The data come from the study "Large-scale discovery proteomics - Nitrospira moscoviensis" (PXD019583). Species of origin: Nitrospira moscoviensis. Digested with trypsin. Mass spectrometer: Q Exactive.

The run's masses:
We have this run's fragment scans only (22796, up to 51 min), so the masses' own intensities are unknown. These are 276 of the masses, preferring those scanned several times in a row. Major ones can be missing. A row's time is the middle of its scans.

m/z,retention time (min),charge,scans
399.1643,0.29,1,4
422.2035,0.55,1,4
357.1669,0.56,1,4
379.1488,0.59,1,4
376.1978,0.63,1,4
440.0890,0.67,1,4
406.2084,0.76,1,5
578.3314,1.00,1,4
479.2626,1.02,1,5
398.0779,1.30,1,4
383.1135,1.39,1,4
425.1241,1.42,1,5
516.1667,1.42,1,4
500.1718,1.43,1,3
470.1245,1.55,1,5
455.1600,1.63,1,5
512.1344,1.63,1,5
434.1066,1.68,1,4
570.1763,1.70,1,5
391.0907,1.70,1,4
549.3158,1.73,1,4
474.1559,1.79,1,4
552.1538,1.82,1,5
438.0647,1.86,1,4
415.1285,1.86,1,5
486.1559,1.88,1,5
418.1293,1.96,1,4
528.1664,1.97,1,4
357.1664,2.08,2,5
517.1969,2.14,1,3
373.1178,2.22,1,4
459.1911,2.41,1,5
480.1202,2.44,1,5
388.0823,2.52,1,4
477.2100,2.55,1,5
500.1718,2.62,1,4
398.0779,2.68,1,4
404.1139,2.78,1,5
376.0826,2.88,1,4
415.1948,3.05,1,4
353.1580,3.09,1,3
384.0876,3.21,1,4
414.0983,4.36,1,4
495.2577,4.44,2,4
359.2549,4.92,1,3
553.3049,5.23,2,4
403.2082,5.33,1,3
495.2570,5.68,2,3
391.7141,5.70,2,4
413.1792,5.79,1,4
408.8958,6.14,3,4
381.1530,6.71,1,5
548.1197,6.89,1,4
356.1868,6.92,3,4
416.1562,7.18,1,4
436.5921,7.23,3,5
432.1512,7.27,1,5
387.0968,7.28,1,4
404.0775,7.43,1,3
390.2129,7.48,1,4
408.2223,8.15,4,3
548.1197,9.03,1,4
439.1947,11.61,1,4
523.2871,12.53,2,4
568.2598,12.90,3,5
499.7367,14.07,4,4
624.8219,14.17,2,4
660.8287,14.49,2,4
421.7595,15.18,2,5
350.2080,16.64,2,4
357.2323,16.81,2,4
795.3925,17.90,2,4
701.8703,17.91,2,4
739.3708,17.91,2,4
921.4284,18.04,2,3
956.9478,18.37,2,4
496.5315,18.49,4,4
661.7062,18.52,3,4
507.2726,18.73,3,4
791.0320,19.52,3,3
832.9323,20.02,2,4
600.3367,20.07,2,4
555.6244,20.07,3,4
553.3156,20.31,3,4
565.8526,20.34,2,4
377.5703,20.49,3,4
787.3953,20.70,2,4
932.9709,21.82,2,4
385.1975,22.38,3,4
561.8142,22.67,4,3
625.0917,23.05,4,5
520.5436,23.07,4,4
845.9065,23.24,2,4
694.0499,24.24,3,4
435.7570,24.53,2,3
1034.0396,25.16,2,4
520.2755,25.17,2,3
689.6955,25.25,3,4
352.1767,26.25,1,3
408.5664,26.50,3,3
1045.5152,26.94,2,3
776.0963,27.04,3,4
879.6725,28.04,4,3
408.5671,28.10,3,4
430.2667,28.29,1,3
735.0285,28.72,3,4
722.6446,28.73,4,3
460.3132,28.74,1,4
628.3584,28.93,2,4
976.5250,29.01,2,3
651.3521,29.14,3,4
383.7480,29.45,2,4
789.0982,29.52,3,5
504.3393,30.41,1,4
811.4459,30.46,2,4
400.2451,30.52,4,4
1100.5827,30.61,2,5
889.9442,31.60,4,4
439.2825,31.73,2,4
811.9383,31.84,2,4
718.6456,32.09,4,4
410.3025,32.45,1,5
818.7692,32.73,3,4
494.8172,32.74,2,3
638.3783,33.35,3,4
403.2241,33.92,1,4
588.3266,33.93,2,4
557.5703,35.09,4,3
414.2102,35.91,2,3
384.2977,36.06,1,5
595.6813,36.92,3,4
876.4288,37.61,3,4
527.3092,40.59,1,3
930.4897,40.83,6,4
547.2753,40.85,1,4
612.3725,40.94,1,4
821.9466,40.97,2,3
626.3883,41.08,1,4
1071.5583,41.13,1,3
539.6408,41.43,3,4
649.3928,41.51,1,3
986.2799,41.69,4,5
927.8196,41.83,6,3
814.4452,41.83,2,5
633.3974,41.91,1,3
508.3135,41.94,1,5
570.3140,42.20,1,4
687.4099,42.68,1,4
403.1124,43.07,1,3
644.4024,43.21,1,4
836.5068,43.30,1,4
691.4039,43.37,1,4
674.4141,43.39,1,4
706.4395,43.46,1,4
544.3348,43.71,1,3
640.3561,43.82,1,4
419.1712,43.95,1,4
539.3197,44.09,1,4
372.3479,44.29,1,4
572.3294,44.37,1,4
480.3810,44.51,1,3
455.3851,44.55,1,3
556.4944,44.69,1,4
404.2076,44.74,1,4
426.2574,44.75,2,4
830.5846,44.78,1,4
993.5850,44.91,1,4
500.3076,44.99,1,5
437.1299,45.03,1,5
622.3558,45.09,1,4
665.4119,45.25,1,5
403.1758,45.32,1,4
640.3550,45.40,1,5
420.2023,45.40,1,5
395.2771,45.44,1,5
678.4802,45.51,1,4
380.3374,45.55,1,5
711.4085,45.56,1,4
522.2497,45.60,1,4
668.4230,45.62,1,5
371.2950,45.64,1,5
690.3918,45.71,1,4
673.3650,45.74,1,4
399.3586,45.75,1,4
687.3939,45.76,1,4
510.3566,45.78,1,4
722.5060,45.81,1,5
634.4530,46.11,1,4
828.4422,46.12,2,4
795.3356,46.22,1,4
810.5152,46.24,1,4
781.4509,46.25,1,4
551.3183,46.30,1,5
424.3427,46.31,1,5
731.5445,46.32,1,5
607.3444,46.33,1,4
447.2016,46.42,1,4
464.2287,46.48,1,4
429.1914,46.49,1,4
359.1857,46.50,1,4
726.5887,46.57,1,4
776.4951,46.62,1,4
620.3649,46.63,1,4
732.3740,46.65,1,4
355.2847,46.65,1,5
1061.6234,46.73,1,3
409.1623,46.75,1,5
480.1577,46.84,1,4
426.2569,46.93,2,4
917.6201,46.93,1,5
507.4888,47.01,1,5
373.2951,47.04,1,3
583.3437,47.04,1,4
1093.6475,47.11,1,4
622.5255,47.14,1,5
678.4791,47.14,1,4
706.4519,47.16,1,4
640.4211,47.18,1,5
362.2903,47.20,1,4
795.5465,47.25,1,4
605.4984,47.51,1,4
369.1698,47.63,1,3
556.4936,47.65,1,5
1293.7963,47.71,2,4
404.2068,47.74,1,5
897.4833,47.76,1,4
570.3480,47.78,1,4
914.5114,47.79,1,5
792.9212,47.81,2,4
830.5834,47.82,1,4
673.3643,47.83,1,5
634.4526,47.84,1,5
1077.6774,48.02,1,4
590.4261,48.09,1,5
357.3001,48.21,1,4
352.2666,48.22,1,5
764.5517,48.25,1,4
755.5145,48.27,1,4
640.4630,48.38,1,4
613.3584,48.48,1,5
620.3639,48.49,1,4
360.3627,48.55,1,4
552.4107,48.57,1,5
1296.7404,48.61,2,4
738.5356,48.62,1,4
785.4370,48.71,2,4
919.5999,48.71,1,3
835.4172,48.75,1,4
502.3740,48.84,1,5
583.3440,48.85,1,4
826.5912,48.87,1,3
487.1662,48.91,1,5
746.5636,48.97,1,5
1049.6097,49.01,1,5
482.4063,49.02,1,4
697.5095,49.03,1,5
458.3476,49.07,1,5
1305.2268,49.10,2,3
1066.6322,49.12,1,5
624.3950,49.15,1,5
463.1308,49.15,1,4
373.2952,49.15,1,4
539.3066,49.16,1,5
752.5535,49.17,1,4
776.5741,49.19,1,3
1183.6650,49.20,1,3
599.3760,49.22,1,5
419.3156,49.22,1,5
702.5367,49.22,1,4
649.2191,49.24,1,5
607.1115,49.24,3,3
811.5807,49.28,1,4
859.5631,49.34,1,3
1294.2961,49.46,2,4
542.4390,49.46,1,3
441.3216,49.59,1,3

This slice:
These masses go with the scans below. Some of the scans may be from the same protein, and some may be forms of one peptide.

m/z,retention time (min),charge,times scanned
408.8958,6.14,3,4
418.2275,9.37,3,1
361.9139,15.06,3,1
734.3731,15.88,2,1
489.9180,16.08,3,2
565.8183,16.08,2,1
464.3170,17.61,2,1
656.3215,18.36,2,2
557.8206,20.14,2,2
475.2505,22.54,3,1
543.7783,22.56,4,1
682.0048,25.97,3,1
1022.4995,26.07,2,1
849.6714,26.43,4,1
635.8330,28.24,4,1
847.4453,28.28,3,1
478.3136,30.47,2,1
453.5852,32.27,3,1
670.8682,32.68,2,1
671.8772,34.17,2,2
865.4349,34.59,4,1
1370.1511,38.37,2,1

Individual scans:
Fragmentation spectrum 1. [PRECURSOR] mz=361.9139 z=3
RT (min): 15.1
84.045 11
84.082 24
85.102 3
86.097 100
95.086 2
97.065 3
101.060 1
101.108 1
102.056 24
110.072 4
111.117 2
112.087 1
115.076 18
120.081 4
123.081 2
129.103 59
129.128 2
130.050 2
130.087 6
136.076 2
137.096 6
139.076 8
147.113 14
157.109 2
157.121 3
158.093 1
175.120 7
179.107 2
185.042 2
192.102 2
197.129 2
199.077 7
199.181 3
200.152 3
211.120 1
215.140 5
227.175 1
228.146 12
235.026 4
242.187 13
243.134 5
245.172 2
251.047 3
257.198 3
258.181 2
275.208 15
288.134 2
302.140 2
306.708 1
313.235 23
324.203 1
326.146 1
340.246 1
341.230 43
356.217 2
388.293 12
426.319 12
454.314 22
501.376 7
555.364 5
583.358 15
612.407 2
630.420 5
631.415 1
Peptide: RAILEILKK [0.99]
Matched peaks: 147.113 = y1, 275.208 = y2, 388.293 = y3, 501.376 = y4, 630.420 = y5, 228.146 = b2, 341.230 = b3, 454.314 = b4, 583.358 = b5, 129.103 = y1-H2O, 130.087 = y1-NH3, 257.198 = y2-H2O, 258.181 = y2-NH3, 612.407 = y5-H2O, 306.708 = y5-H2O 2+, 211.120 = b2-NH3, 324.203 = b3-NH3, 200.152 = a2, 313.235 = a3, 426.319 = a4, 555.364 = a5, 199.181 = internal-IL-CO, 215.140 = internal-LE-CO, 227.175 = internal-IL, 242.187 = internal-LK, 243.134 = internal-LE, 356.217 = internal-ILE, 84.045 = imm. E-H2O, 84.082 = imm. K-NH3, 86.097 = imm. L/I, 101.108 = imm. K, 102.056 = imm. E, 112.087 = imm. R-NH3

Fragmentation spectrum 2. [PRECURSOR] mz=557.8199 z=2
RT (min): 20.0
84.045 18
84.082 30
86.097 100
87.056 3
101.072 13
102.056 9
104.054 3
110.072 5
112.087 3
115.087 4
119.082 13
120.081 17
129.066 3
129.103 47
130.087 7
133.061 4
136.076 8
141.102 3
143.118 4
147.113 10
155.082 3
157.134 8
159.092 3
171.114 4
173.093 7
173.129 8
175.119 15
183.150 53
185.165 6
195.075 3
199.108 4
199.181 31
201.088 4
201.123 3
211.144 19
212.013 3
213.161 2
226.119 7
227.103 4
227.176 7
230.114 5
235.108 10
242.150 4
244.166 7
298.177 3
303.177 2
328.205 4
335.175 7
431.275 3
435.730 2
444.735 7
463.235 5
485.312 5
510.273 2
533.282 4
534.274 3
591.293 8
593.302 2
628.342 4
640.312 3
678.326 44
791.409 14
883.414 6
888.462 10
Peptide: LLPLSGAGAGMK [0.99]
Matched peaks: 147.113 = y1, 335.175 = y3, 463.235 = y5, 534.274 = y6, 591.293 = y7, 678.326 = y8, 791.409 = y9, 888.462 = y10, 444.735 = y10 2+, 227.176 = b2, 129.103 = y1-H2O, 130.087 = y1-NH3, 435.730 = y10-H2O 2+, 199.181 = a2, 298.177 = internal-PLS, 84.082 = imm. K-NH3, 86.097 = imm. L/I, 104.054 = imm. M

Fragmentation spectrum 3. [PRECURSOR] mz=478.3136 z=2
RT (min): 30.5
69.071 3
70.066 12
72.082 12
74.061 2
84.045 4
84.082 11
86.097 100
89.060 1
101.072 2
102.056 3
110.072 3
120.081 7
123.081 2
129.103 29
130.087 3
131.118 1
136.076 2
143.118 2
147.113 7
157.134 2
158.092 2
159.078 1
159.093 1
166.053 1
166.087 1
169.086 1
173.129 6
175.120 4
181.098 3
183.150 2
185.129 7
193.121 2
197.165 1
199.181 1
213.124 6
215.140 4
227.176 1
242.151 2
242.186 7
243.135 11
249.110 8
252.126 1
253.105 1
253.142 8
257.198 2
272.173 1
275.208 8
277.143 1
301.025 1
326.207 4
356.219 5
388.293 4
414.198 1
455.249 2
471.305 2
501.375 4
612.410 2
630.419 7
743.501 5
Relative to scan 1, this peptide measures about 128.11 Da lighter. Recurring here: scan 1's y1, y2, y3, y4 and y5. Shifted by that mass: that scan's b3 to 213.124 (b2 here), b4 to 326.207 (b3 here), b5 to 455.249 (b4 here).
Peptide: [Formyl]-AILEILKK [0.85]
Matched peaks: 147.113 = y1, 275.208 = y2, 388.293 = y3, 501.375 = y4, 630.419 = y5, 743.501 = y6, 213.124 = b2, 326.207 = b3, 455.249 = b4, 129.103 = y1-H2O, 130.087 = y1-NH3, 257.198 = y2-H2O, 612.410 = y5-H2O, 185.129 = a2, 199.181 = internal-IL-CO, 215.140 = internal-LE-CO, 227.176 = internal-IL, 242.186 = internal-LK, 243.135 = internal-LE, 356.219 = internal-ILE, 84.045 = imm. E-H2O, 84.082 = imm. K-NH3, 86.097 = imm. L/I, 102.056 = imm. E

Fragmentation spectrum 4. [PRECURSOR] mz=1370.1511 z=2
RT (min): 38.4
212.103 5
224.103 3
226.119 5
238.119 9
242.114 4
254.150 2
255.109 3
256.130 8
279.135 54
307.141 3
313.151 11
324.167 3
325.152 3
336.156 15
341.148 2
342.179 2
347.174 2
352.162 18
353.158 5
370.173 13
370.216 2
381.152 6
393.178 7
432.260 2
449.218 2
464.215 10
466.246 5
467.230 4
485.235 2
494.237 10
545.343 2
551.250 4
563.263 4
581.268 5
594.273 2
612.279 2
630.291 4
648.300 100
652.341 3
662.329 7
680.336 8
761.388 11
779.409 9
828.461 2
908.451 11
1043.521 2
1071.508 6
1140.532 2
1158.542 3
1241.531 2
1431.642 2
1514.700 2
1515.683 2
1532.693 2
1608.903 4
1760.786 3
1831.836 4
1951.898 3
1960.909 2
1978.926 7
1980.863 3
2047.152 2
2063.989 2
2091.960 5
Peptide: GADHISVVEYSGSETLDAFIPSAGGPY [0.99]
Matched peaks: 279.135 = y2, 336.156 = y3, 393.178 = y4, 464.215 = y5, 551.250 = y6, 648.300 = y7, 761.388 = y8, 1960.909 = y19, 381.152 = b4, 494.237 = b5, 581.268 = b6, 680.336 = b7, 779.409 = b8, 908.451 = b9, 1071.508 = b10, 1158.542 = b11, 1431.642 = b14, 1532.693 = b15, 1760.786 = b17, 1831.836 = b18, 1978.926 = b19, 630.291 = y7-H2O, 563.263 = b6-H2O, 662.329 = b7-H2O, 1140.532 = b11-H2O, 353.158 = a4, 652.341 = a7, 1043.521 = a10, 212.103 = internal-GGP, 238.119 = internal-PSA-H2O, 256.130 = internal-PSA, 313.151 = internal-PSAG, 370.173 = internal-PSAGG

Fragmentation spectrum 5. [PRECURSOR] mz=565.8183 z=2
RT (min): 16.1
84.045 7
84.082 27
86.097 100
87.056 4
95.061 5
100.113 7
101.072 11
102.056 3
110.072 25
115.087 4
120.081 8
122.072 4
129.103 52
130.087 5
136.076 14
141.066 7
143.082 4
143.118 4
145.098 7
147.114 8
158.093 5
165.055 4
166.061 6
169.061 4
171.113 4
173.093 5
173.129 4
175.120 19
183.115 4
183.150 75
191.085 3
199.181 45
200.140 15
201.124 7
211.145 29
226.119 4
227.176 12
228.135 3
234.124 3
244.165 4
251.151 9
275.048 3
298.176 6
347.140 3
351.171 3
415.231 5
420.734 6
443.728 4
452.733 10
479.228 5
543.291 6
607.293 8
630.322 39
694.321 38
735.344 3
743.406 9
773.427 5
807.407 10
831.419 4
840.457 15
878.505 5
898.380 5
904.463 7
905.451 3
Relative to scan 2, the neutral mass is about 16.00 Da heavier. Recurring here: that scan's b2 and y1. Moved by the same mass: that scan's y3 to 351.171, y5 to 479.228, y7 to 607.293, y8 to 694.321, y9 to 807.407.
Peptide: LLPLSGAGAGM[Oxidation]K [0.99]
Matched peaks: 147.114 = y1, 351.171 = y3, 479.228 = y5, 607.293 = y7, 694.321 = y8, 807.407 = y9, 904.463 = y10, 452.733 = y10 2+, 227.176 = b2, 129.103 = y1-H2O, 130.087 = y1-NH3, 415.231 = y5-CH4SO, 543.291 = y7-CH4SO, 630.322 = y8-CH4SO, 743.406 = y9-CH4SO, 840.457 = y10-CH4SO, 420.734 = y10-CH4SO 2+, 443.728 = y10-H2O 2+, 199.181 = a2, 298.176 = internal-PLS, 84.082 = imm. K-NH3, 86.097 = imm. L/I

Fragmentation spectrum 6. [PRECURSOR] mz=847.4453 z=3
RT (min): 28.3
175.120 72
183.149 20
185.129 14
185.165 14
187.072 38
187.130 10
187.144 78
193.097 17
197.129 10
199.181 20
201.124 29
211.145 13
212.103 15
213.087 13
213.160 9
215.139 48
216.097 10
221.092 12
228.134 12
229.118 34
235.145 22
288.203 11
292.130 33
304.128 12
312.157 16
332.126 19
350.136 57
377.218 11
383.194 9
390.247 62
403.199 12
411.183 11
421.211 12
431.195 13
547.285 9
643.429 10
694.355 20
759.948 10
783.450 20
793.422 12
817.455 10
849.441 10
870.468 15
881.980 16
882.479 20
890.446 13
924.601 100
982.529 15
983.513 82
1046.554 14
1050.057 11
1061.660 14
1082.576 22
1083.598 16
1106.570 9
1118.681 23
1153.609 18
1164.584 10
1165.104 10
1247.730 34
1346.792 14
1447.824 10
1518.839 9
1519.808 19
Peptide: EGYVETVEDATVEGHPALKVQLR [0.90]
Matched peaks: 175.120 = y1, 288.203 = y2, 643.429 = y5, 924.601 = y8, 1061.660 = y9, 1118.681 = y10, 1247.730 = y11, 1346.792 = y12, 759.948 = y14 2+, 817.455 = y15 2+, 881.980 = y16 2+, 1046.554 = y19 2+, 187.072 = b2, 350.136 = b3, 332.126 = b3-H2O, 431.195 = b4-H2O, 882.479 = y16 2+ isotope

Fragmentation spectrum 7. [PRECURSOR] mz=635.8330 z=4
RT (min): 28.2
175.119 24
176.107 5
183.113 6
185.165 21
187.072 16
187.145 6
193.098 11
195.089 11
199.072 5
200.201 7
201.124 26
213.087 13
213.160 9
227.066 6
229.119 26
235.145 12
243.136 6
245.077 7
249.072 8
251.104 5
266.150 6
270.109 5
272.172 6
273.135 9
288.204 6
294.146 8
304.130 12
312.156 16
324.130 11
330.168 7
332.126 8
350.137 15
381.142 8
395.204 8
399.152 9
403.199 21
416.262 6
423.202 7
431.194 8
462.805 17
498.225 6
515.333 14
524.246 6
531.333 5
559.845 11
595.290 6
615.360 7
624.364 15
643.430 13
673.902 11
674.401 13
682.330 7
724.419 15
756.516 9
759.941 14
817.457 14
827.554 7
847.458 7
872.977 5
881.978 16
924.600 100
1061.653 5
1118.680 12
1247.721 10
Same neutral mass as scan 6, in a different charge state and at about the same time. Recurring here: that scan's y5, y8, y9, y10, y11, y14 2+, y15 2+ and y16 2+.
Peptide: EGYVETVEDATVEGHPALKVQLR [0.99]
Matched peaks: 175.119 = y1, 288.204 = y2, 416.262 = y3, 515.333 = y4, 643.430 = y5, 756.516 = y6, 827.554 = y7, 924.600 = y8, 462.805 = y8 2+, 1061.653 = y9, 531.333 = y9 2+, 1118.680 = y10, 559.845 = y10 2+, 1247.721 = y11, 624.364 = y11 2+, 673.902 = y12 2+, 724.419 = y13 2+, 759.941 = y14 2+, 817.457 = y15 2+, 881.978 = y16 2+, 187.072 = b2, 350.137 = b3, 615.360 = y11-H2O 2+, 872.977 = y16-H2O 2+, 332.126 = b3-H2O, 431.194 = b4-H2O, 183.113 = internal-TV-H2O, 195.089 = internal-GH, 201.124 = internal-TV, 227.066 = internal-ED-H2O, 229.119 = internal-VE, 245.077 = internal-ED, 312.156 = internal-VET-H2O, 324.130 = internal-EGH, 330.168 = internal-VET, 423.202 = internal-VEGH, 674.401 = y12 2+ isotope

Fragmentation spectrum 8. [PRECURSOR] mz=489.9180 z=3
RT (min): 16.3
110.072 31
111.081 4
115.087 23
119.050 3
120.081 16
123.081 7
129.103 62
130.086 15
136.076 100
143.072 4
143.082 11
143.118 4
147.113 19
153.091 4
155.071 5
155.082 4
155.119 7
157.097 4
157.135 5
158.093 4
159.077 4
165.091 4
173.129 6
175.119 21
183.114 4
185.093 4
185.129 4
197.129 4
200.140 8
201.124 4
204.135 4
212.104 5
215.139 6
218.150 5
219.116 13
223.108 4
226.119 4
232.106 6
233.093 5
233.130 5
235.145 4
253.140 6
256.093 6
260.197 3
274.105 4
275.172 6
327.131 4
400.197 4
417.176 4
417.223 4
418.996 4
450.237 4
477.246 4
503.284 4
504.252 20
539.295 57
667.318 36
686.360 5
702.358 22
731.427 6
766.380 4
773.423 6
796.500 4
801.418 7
Peptide: RLPGDYVYSNQR [0.99]
Matched peaks: 175.119 = y1, 417.223 = y3, 504.252 = y4, 667.318 = y5, 766.380 = y6, 539.295 = b5, 702.358 = b6, 801.418 = b7, 158.093 = y1-NH3, 400.197 = y3-NH3, 155.082 = internal-PG, 136.076 = imm. Y

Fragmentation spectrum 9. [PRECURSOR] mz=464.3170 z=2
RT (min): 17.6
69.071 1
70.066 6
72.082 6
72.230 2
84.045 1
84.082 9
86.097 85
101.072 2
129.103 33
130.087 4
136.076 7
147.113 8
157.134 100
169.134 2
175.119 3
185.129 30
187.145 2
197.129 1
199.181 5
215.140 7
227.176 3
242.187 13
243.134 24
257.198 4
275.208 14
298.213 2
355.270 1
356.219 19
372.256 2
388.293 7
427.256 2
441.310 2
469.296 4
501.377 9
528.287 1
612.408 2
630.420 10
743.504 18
Relative to scan 3, this peptide measures about 27.99 Da lighter. The peaks in common include that scan's y1, y2, y3, y4, y5 and y6. Shifted by that mass: scan 3's b2 to 185.129, b3 to 298.213, b4 to 427.256.
Peptide: AILEILKK [0.99]
Matched peaks: 147.113 = y1, 275.208 = y2, 388.293 = y3, 501.377 = y4, 630.420 = y5, 743.504 = y6, 372.256 = y6 2+, 185.129 = b2, 298.213 = b3, 427.256 = b4, 129.103 = y1-H2O, 130.087 = y1-NH3, 257.198 = y2-H2O, 612.408 = y5-H2O, 157.134 = a2, 199.181 = internal-IL-CO, 215.140 = internal-LE-CO, 227.176 = internal-IL, 242.187 = internal-LK, 243.134 = internal-LE, 355.270 = internal-ILK, 356.219 = internal-ILE, 84.045 = imm. E-H2O, 84.082 = imm. K-NH3, 86.097 = imm. L/I

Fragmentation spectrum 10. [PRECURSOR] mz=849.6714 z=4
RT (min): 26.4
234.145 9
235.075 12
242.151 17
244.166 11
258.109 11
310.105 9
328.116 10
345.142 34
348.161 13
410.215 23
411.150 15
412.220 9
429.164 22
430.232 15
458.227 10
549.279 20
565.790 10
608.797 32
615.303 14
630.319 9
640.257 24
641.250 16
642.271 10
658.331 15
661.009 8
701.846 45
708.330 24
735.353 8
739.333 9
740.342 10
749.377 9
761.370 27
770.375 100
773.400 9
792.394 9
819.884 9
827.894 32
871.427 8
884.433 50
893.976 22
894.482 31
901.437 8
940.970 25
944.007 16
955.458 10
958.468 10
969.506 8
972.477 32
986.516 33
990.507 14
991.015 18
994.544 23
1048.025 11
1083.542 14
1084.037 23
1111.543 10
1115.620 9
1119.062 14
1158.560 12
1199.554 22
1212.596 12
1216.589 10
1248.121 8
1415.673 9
Peptide: TGADLSNKNAWAADVIIDHSVPGNENRPNYR via the M+1 peak [0.99]
Matched peaks: 549.279 = y4, 410.215 = y6 2+, 1216.589 = y10, 608.797 = y10 2+, 658.331 = y11 2+, 701.846 = y12 2+, 770.375 = y13 2+, 827.894 = y14 2+, 884.433 = y15 2+, 940.970 = y16 2+, 990.507 = y17 2+, 1048.025 = y18 2+, 1083.542 = y19 2+, 1119.062 = y20 2+, 345.142 = b4, 458.227 = b5, 901.437 = b9, 972.477 = b10, 1158.560 = b11, 615.303 = b12 2+, 1415.673 = b14, 708.330 = b14 2+, 1199.554 = y10-NH3, 761.370 = y13-H2O 2+, 642.271 = b7-NH3, 955.458 = b10-NH3, 430.232 = a5, 258.109 = internal-AAD, 991.015 = y17 2+ isotope, 1084.037 = y19 2+ isotope

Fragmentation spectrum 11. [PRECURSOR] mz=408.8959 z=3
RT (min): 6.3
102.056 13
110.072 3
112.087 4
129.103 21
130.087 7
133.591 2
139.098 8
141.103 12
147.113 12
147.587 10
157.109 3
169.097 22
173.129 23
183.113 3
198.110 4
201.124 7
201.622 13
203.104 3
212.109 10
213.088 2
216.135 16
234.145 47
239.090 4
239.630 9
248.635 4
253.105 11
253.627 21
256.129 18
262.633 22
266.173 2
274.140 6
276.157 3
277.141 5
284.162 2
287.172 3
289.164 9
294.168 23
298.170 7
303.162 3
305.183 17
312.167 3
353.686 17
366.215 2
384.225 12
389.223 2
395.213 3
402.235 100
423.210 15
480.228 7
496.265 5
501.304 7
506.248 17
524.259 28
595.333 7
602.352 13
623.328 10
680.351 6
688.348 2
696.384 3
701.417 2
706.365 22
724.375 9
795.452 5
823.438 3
Peptide: RHETVTVPASK [0.99]
Matched peaks: 147.113 = y1, 234.145 = y2, 305.183 = y3, 402.235 = y4, 201.622 = y4 2+, 501.304 = y5, 602.352 = y6, 701.417 = y7, 294.168 = b2, 147.587 = b2 2+, 423.210 = b3, 212.109 = b3 2+, 524.259 = b4, 262.633 = b4 2+, 623.328 = b5, 312.167 = b5 2+, 724.375 = b6, 823.438 = b7, 496.265 = b9 2+, 129.103 = y1-H2O, 130.087 = y1-NH3, 216.135 = y2-H2O, 287.172 = y3-H2O, 384.225 = y4-H2O, 276.157 = b2-H2O, 277.141 = b2-NH3, 203.104 = b3-H2O 2+, 506.248 = b4-H2O, 253.627 = b4-H2O 2+, 303.162 = b5-H2O 2+, 706.365 = b6-H2O, 353.686 = b6-H2O 2+, 266.173 = a2, 395.213 = a3, 595.333 = a5, 696.384 = a6, 795.452 = a7, 141.103 = internal-PA-CO, 169.097 = internal-PA, 173.129 = internal-TV-CO, 183.113 = internal-TV-H2O, 201.124 = internal-TV, 256.129 = internal-PAS, 102.056 = imm. E, 110.072 = imm. H, 112.087 = imm. R-NH3

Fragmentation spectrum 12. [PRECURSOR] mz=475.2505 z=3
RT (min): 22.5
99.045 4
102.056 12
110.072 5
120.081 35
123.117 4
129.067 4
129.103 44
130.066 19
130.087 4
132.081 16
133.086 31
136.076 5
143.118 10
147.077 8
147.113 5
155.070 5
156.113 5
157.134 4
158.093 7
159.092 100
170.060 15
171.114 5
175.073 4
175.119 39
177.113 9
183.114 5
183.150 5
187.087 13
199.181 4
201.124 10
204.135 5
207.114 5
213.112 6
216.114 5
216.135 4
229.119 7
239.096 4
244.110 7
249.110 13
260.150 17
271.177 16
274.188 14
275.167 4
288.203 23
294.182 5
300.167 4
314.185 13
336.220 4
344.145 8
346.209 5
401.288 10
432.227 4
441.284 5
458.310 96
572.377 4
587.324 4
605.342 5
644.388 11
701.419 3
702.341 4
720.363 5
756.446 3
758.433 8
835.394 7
Peptide: SSKFSEGGWGIIR [0.99]
Matched peaks: 175.119 = y1, 288.203 = y2, 401.288 = y3, 458.310 = y4, 644.388 = y5, 758.433 = y7, 175.073 = b2, 158.093 = y1-NH3, 271.177 = y2-NH3, 441.284 = y4-NH3, 314.185 = y5-NH3 2+, 432.227 = b4-H2O, 147.077 = a2, 143.118 = internal-GI-CO, 171.114 = internal-GI, 216.114 = internal-GW-CO, 216.135 = internal-SK, 244.110 = internal-GW, 102.056 = imm. E, 120.081 = imm. F, 159.092 = imm. W

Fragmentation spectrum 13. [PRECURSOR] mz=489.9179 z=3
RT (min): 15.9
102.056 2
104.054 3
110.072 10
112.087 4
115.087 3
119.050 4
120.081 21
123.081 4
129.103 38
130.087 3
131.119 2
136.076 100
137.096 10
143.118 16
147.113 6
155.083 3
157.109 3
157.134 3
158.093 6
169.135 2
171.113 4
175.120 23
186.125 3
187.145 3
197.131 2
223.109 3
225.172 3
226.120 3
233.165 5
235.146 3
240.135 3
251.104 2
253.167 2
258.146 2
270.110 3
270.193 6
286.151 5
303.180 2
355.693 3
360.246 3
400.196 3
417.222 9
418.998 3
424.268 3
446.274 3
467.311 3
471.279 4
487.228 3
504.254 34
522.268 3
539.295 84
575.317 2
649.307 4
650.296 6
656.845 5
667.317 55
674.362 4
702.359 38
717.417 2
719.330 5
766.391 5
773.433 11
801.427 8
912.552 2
Same precursor as scan 8 and at about the same time. Recurring here: scan 8's b5, b6, b7, y1, y3, y4, y5 and y6.
Peptide: RLPGDYVYSNQR [0.99]
Matched peaks: 175.120 = y1, 303.180 = y2, 417.222 = y3, 504.254 = y4, 667.317 = y5, 766.391 = y6, 270.193 = b2, 424.268 = b4, 539.295 = b5, 702.359 = b6, 801.427 = b7, 157.109 = y1-H2O, 158.093 = y1-NH3, 286.151 = y2-NH3, 400.196 = y3-NH3, 487.228 = y4-NH3, 649.307 = y5-H2O, 650.296 = y5-NH3, 253.167 = b2-NH3, 522.268 = b5-NH3, 674.362 = a6, 773.433 = a7, 155.083 = internal-PG, 223.109 = internal-YS-CO, 251.104 = internal-YS, 270.110 = internal-PGD, 112.087 = imm. R-NH3, 136.076 = imm. Y

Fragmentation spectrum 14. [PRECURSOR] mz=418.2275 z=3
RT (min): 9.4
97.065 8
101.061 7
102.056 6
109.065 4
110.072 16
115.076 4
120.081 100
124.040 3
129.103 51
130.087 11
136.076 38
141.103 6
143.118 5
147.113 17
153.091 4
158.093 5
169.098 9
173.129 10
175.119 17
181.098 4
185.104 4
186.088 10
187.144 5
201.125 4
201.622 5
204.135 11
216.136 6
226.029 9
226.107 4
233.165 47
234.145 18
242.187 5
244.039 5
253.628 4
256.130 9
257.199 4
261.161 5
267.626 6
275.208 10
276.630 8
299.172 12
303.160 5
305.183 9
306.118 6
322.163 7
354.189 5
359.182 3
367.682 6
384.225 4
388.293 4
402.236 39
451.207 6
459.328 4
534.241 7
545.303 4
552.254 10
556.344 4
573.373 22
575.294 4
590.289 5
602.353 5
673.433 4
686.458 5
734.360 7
Relative to scan 11, the neutral mass is about 27.99 Da heavier. Shared peaks include scan 11's y1, y2, y3, y4, y4 2+ and y6. Moved by the same mass, divided by the ion's charge: scan 11's b2 to 322.163, b3 to 451.207, b3 2+ to 226.107, b4 to 552.254, b4 2+ to 276.630.
Peptide: [Formyl]-RHETVTVPASK [0.70]
Matched peaks: 147.113 = y1, 234.145 = y2, 305.183 = y3, 402.236 = y4, 201.622 = y4 2+, 602.353 = y6, 185.104 = b1, 322.163 = b2, 451.207 = b3, 226.107 = b3 2+, 552.254 = b4, 276.630 = b4 2+, 129.103 = y1-H2O, 130.087 = y1-NH3, 216.136 = y2-H2O, 384.225 = y4-H2O, 534.241 = b4-H2O, 267.626 = b4-H2O 2+, 734.360 = b6-H2O, 367.682 = b6-H2O 2+, 256.130 = internal-PAS, 102.056 = imm. E, 110.072 = imm. H

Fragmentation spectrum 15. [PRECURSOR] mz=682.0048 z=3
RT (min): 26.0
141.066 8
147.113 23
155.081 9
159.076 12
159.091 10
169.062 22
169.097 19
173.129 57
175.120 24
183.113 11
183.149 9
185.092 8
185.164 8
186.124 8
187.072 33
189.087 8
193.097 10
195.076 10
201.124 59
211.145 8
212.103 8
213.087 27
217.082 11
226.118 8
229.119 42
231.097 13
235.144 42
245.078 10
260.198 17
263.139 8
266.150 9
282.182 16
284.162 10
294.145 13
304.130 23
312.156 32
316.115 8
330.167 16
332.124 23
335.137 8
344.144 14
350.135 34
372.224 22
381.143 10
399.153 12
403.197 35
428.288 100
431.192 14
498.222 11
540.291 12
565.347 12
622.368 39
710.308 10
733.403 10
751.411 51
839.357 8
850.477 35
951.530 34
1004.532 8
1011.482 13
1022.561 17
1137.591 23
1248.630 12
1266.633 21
Relative to scan 7, the neutral mass is about 496.31 Da lighter. Shared peaks include that scan's b2 and b3. Shifted by that mass: that scan's y6 to 260.198 (y2 here), y8 to 428.288 (y4 here), y9 to 565.347 (y5 here), y10 to 622.368 (y6 here), y11 to 751.411 (y7 here).
Peptide: EGYVETVEDATVEGHPALK [0.99]
Matched peaks: 147.113 = y1, 260.198 = y2, 428.288 = y4, 565.347 = y5, 622.368 = y6, 751.411 = y7, 850.477 = y8, 951.530 = y9, 1022.561 = y10, 1137.591 = y11, 1266.633 = y12, 187.072 = b2, 350.135 = b3, 733.403 = y7-H2O, 1248.630 = y12-H2O, 169.062 = b2-H2O, 332.124 = b3-H2O, 431.192 = b4-H2O, 159.076 = a2, 169.097 = internal-PA, 173.129 = internal-TV-CO, 183.113 = internal-TV-H2O, 201.124 = internal-TV, 213.087 = internal-ET-H2O, 217.082 = internal-ED-CO, 229.119 = internal-VE, 231.097 = internal-ET, 235.144 = internal-YV-CO, 245.078 = internal-ED, 263.139 = internal-YV, 282.182 = internal-PAL, 312.156 = internal-VET-H2O, 316.115 = internal-EDA, 330.167 = internal-VET, 344.144 = internal-VED

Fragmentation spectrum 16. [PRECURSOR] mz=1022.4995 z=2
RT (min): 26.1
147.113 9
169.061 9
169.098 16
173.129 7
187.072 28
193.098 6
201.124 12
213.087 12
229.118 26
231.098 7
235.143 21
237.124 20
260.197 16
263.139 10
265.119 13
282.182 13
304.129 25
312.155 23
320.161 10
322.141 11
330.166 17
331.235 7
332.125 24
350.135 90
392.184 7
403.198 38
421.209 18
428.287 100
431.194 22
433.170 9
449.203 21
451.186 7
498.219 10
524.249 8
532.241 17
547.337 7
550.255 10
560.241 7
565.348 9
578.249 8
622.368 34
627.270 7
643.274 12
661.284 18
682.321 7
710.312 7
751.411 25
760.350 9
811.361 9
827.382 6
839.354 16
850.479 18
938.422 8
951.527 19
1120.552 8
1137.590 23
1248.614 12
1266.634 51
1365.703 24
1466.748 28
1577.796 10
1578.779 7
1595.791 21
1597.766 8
Same neutral mass as scan 15, in a different charge state and at about the same time. The peaks in common include that scan's y4, y5, y6, y7, y8, y9, y11 and y12.
Peptide: EGYVETVEDATVEGHPALK [0.99]
Matched peaks: 147.113 = y1, 260.197 = y2, 331.235 = y3, 428.287 = y4, 565.348 = y5, 622.368 = y6, 751.411 = y7, 850.479 = y8, 951.527 = y9, 1137.590 = y11, 1266.634 = y12, 1365.703 = y13, 1466.748 = y14, 1595.791 = y15, 187.072 = b2, 350.135 = b3, 449.203 = b4, 578.249 = b5, 1248.614 = y12-H2O, 1577.796 = y15-H2O, 1578.779 = y15-NH3, 169.061 = b2-H2O, 332.125 = b3-H2O, 431.194 = b4-H2O, 560.241 = b5-H2O, 661.284 = b6-H2O, 760.350 = b7-H2O, 322.141 = a3, 421.209 = a4, 550.255 = a5, 169.098 = internal-PA, 173.129 = internal-TV-CO, 201.124 = internal-TV, 213.087 = internal-ET-H2O, 229.118 = internal-VE, 231.098 = internal-ET, 235.143 = internal-YV-CO, 263.139 = internal-YV, 282.182 = internal-PAL, 312.155 = internal-VET-H2O, 320.161 = internal-GYV, 330.166 = internal-VET, 392.184 = internal-YVE

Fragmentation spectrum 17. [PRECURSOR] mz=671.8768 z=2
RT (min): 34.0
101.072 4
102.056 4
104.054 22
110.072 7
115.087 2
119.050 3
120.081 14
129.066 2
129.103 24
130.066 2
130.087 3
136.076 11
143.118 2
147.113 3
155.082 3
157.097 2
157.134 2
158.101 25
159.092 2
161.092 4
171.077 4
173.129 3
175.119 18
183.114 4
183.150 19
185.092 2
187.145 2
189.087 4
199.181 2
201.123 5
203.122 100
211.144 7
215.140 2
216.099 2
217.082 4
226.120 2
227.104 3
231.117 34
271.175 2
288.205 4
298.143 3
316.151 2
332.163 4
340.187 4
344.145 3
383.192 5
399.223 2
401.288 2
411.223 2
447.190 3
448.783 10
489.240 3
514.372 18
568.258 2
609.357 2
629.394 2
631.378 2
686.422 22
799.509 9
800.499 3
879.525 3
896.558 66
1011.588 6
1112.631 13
Peptide: MVTDPIGDLLIR [0.99]
Matched peaks: 175.119 = y1, 288.205 = y2, 401.288 = y3, 514.372 = y4, 629.394 = y5, 686.422 = y6, 799.509 = y7, 896.558 = y8, 448.783 = y8 2+, 1011.588 = y9, 1112.631 = y10, 231.117 = b2, 332.163 = b3, 447.190 = b4, 271.175 = y2-NH3, 879.525 = y8-NH3, 203.122 = a2, 173.129 = internal-VT-CO, 183.114 = internal-VT-H2O, 183.150 = internal-PI-CO, 189.087 = internal-TD-CO, 201.123 = internal-VT, 211.144 = internal-PI, 217.082 = internal-TD, 316.151 = internal-VTD, 383.192 = internal-DPIG, 399.223 = internal-IGDL, 609.357 = internal-PIGDLL, 104.054 = imm. M

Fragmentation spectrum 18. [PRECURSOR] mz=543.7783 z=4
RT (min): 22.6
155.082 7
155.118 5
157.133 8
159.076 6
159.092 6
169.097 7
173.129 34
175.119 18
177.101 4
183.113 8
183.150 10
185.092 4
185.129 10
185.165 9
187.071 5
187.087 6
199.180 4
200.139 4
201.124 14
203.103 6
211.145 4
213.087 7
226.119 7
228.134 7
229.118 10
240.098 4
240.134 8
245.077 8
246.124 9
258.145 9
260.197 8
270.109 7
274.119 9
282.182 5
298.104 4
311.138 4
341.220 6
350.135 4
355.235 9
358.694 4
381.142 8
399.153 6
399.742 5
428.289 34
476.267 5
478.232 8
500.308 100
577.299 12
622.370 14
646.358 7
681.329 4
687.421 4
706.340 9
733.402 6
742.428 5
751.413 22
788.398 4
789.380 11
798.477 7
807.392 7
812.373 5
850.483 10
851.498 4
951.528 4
Relative to scan 15, the neutral mass is about 128.09 Da heavier. Shared peaks include scan 15's y2, y4, y6, y7, y8 and y9. Shifted by that mass: scan 15's b3 to 478.232 (b4 here).
Peptide: KEGYVETVEDATVEGHPALK [0.99]
Matched peaks: 260.197 = y2, 428.289 = y4, 622.370 = y6, 751.413 = y7, 850.483 = y8, 951.528 = y9, 476.267 = y9 2+, 258.145 = b2, 478.232 = b4, 577.299 = b5, 706.340 = b6, 807.392 = b7, 733.402 = y7-H2O, 240.134 = b2-H2O, 789.380 = b7-H2O, 282.182 = internal-PAL, 350.135 = internal-EGY

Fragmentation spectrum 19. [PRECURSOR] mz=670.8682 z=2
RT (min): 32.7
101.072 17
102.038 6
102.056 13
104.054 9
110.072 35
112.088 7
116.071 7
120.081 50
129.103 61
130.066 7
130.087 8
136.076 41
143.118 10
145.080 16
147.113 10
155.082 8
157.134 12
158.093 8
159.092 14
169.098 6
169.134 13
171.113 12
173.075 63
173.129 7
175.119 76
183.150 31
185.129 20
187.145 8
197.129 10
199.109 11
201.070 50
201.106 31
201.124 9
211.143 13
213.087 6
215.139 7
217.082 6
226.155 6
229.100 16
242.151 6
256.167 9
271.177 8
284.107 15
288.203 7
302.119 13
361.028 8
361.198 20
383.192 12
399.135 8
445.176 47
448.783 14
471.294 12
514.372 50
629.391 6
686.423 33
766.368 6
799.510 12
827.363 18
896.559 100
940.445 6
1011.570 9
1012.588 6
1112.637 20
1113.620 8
Peptide: no reliable match

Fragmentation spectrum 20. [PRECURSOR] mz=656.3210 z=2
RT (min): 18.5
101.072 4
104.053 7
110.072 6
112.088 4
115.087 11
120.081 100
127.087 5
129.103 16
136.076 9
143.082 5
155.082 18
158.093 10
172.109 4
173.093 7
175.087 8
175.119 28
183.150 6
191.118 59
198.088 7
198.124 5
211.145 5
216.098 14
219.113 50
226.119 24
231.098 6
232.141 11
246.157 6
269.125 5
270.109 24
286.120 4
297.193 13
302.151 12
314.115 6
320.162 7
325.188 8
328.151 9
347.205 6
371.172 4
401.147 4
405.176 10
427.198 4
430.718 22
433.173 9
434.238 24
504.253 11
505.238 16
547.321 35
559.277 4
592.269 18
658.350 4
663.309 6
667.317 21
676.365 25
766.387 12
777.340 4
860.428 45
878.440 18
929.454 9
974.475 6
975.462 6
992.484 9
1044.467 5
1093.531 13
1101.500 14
Against scan 13, this peptide measures about 156.10 Da lighter. Shared peaks include that scan's y1, y4, y5 and y6.
Peptide: LPGDYVYSNQR [0.90]
Matched peaks: 175.119 = y1, 504.253 = y4, 667.317 = y5, 766.387 = y6, 929.454 = y7, 1101.500 = y9, 211.145 = b2, 158.093 = y1-NH3, 183.150 = a2, 101.072 = imm. Q, 112.088 = imm. R-NH3, 136.076 = imm. Y

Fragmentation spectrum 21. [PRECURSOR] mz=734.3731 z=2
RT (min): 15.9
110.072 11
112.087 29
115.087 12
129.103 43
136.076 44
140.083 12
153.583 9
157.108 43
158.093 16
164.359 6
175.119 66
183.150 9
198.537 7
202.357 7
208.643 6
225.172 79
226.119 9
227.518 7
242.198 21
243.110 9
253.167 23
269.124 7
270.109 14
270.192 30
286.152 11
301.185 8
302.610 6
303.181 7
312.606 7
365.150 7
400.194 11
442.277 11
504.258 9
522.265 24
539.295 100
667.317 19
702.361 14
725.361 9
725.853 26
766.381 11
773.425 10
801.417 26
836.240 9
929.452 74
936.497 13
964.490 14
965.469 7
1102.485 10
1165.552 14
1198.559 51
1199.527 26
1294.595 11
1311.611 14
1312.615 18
The same neutral mass as scan 13, at another charge and at about the same time. The peaks in common include scan 13's b5, b6, b7, y1, y2, y4, y5 and y6.
Peptide: RLPGDYVYSNQR [0.99]
Matched peaks: 175.119 = y1, 303.181 = y2, 504.258 = y4, 667.317 = y5, 766.381 = y6, 929.452 = y7, 1198.559 = y10, 1311.611 = y11, 270.192 = b2, 539.295 = b5, 702.361 = b6, 801.417 = b7, 964.490 = b8, 1165.552 = b10, 157.108 = y1-H2O, 158.093 = y1-NH3, 286.152 = y2-NH3, 400.194 = y3-NH3, 1294.595 = y11-NH3, 253.167 = b2-NH3, 522.265 = b5-NH3, 242.198 = a2, 936.497 = a8, 725.361 = precursor-H2O 2+, 725.853 = precursor-NH3 2+, 243.110 = internal-NQ, 270.109 = internal-PGD, 112.087 = imm. R-NH3, 136.076 = imm. Y, 1312.615 = y11 isotope

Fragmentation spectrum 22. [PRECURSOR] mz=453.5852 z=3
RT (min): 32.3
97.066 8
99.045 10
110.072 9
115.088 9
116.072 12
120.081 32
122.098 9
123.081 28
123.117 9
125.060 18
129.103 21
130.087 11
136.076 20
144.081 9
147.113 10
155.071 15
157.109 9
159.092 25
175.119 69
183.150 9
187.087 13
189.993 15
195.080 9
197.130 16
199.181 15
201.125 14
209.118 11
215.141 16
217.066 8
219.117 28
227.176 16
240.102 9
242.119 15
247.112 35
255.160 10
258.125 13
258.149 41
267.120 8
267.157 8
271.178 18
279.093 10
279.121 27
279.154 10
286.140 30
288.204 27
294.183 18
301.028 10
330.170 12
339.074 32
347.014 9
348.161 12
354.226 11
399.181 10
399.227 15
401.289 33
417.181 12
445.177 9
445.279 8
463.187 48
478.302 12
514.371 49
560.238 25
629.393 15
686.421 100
Relative to scan 17, this peptide measures about 15.99 Da heavier. Recurring here: scan 17's y1, y2, y3, y4, y5 and y6. Moved by the same mass: scan 17's b2 to 247.112, b3 to 348.161, b4 to 463.187.
Peptide: M[Oxidation]VTDPIGDLLIR [0.99]
Matched peaks: 175.119 = y1, 288.204 = y2, 401.289 = y3, 514.371 = y4, 629.393 = y5, 686.421 = y6, 247.112 = b2, 348.161 = b3, 463.187 = b4, 560.238 = b5, 157.109 = y1-H2O, 271.178 = y2-NH3, 445.177 = b4-H2O, 219.117 = a2, 286.140 = internal-IGD, 399.227 = internal-IGDL

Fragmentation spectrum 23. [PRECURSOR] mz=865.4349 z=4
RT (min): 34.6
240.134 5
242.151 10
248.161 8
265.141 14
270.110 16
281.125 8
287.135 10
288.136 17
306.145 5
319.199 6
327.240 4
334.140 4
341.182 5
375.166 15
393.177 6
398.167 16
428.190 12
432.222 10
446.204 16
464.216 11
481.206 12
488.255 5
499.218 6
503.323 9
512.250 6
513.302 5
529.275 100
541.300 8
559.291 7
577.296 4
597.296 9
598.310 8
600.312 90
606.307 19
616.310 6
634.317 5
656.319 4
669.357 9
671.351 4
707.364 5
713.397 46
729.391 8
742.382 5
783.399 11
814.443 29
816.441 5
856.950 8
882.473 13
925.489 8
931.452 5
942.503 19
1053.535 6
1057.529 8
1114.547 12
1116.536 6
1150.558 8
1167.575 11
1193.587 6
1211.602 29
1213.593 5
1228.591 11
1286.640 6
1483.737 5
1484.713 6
Peptide: ASFSAIGLAFDPKDSLGANVGNNPGDQTIAPGAER via the M+1 peak [0.85]
Matched peaks: 432.222 = y4, 529.275 = y5, 265.141 = y5 2+, 600.312 = y6, 713.397 = y7, 814.443 = y8, 942.503 = y9, 1057.529 = y10, 1114.547 = y11, 1211.602 = y12, 606.307 = y12 2+, 306.145 = b3, 393.177 = b4, 464.216 = b5, 577.296 = b6, 634.317 = b7, 287.135 = y2-NH3, 512.250 = y5-NH3, 1193.587 = y12-H2O, 597.296 = y12-H2O 2+, 288.136 = b3-H2O, 375.166 = b4-H2O, 446.204 = b5-H2O, 559.291 = b6-H2O, 616.310 = b7-H2O, 729.391 = b8-H2O, 242.151 = internal-AIG, 270.110 = internal-PGD, 334.140 = internal-AFD, 341.182 = internal-DPK, 398.167 = internal-PGDQ, 488.255 = internal-FDPK, 499.218 = internal-PGDQT, 541.300 = internal-PKDSL

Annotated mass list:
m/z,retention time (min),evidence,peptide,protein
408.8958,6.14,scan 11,RHETVTVPASK,rpsH
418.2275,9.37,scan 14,[Formyl]-RHETVTVPASK (uncertain),"rpsH, if the peptide is right"
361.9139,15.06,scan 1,RAILEILKK,rpsH
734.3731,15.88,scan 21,RLPGDYVYSNQR,Plastocyanin-like domain-containing protein (A0A0K2GHG0)
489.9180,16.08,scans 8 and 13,RLPGDYVYSNQR,Plastocyanin-like domain-containing protein (A0A0K2GHG0)
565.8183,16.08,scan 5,LLPLSGAGAGM[Oxidation]K,Plastocyanin-like domain-containing protein (A0A0K2GHG0)
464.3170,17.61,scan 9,AILEILKK,rpsH
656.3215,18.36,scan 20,LPGDYVYSNQR,Plastocyanin-like domain-containing protein (A0A0K2GHG0)
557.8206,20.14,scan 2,LLPLSGAGAGMK,Plastocyanin-like domain-containing protein (A0A0K2GHG0)
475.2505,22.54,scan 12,SSKFSEGGWGIIR,Plastocyanin-like domain-containing protein (A0A0K2GHG0)
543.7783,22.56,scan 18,KEGYVETVEDATVEGHPALK,rpsH
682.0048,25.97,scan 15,EGYVETVEDATVEGHPALK,rpsH
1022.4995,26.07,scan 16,EGYVETVEDATVEGHPALK,rpsH
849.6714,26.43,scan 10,TGADLSNKNAWAADVIIDHSVPGNENRPNYR via the M+1 peak,Plastocyanin-like domain-containing protein (A0A0K2GHG0)
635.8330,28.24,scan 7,EGYVETVEDATVEGHPALKVQLR,rpsH
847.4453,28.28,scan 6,EGYVETVEDATVEGHPALKVQLR,rpsH
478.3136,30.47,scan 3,[Formyl]-AILEILKK,rpsH
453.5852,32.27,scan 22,M[Oxidation]VTDPIGDLLIR,rpsH
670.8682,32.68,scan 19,unassigned,-
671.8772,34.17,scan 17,MVTDPIGDLLIR,rpsH
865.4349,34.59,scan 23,ASFSAIGLAFDPKDSLGANVGNNPGDQTIAPGAER via the M+1 peak,Plastocyanin-like domain-containing protein (A0A0K2GHG0)
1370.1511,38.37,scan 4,GADHISVVEYSGSETLDAFIPSAGGPY,Plastocyanin-like domain-containing protein (A0A0K2GHG0)

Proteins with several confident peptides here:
- Scans 1, 3, 6, 7, 9, 11, 15, 16, 17, 18 and 22: 7 peptides of Small ribosomal subunit protein uS8 (rpsH, A0A0K2G9M0). These scans cover residues 1-12, 20-30 and 33-64 of its 131 residues. Scan 14 may belong here too.
- Scans 2, 4, 5, 8, 10, 12, 13, 20, 21 and 23: 7 peptides of Plastocyanin-like domain-containing protein (NITMOv2_3660, A0A0K2GHG0). These scans cover residues 1180-1192, 1309-1343, 1392-1422, 1527-1565 and 1587-1598 of its 1614 residues.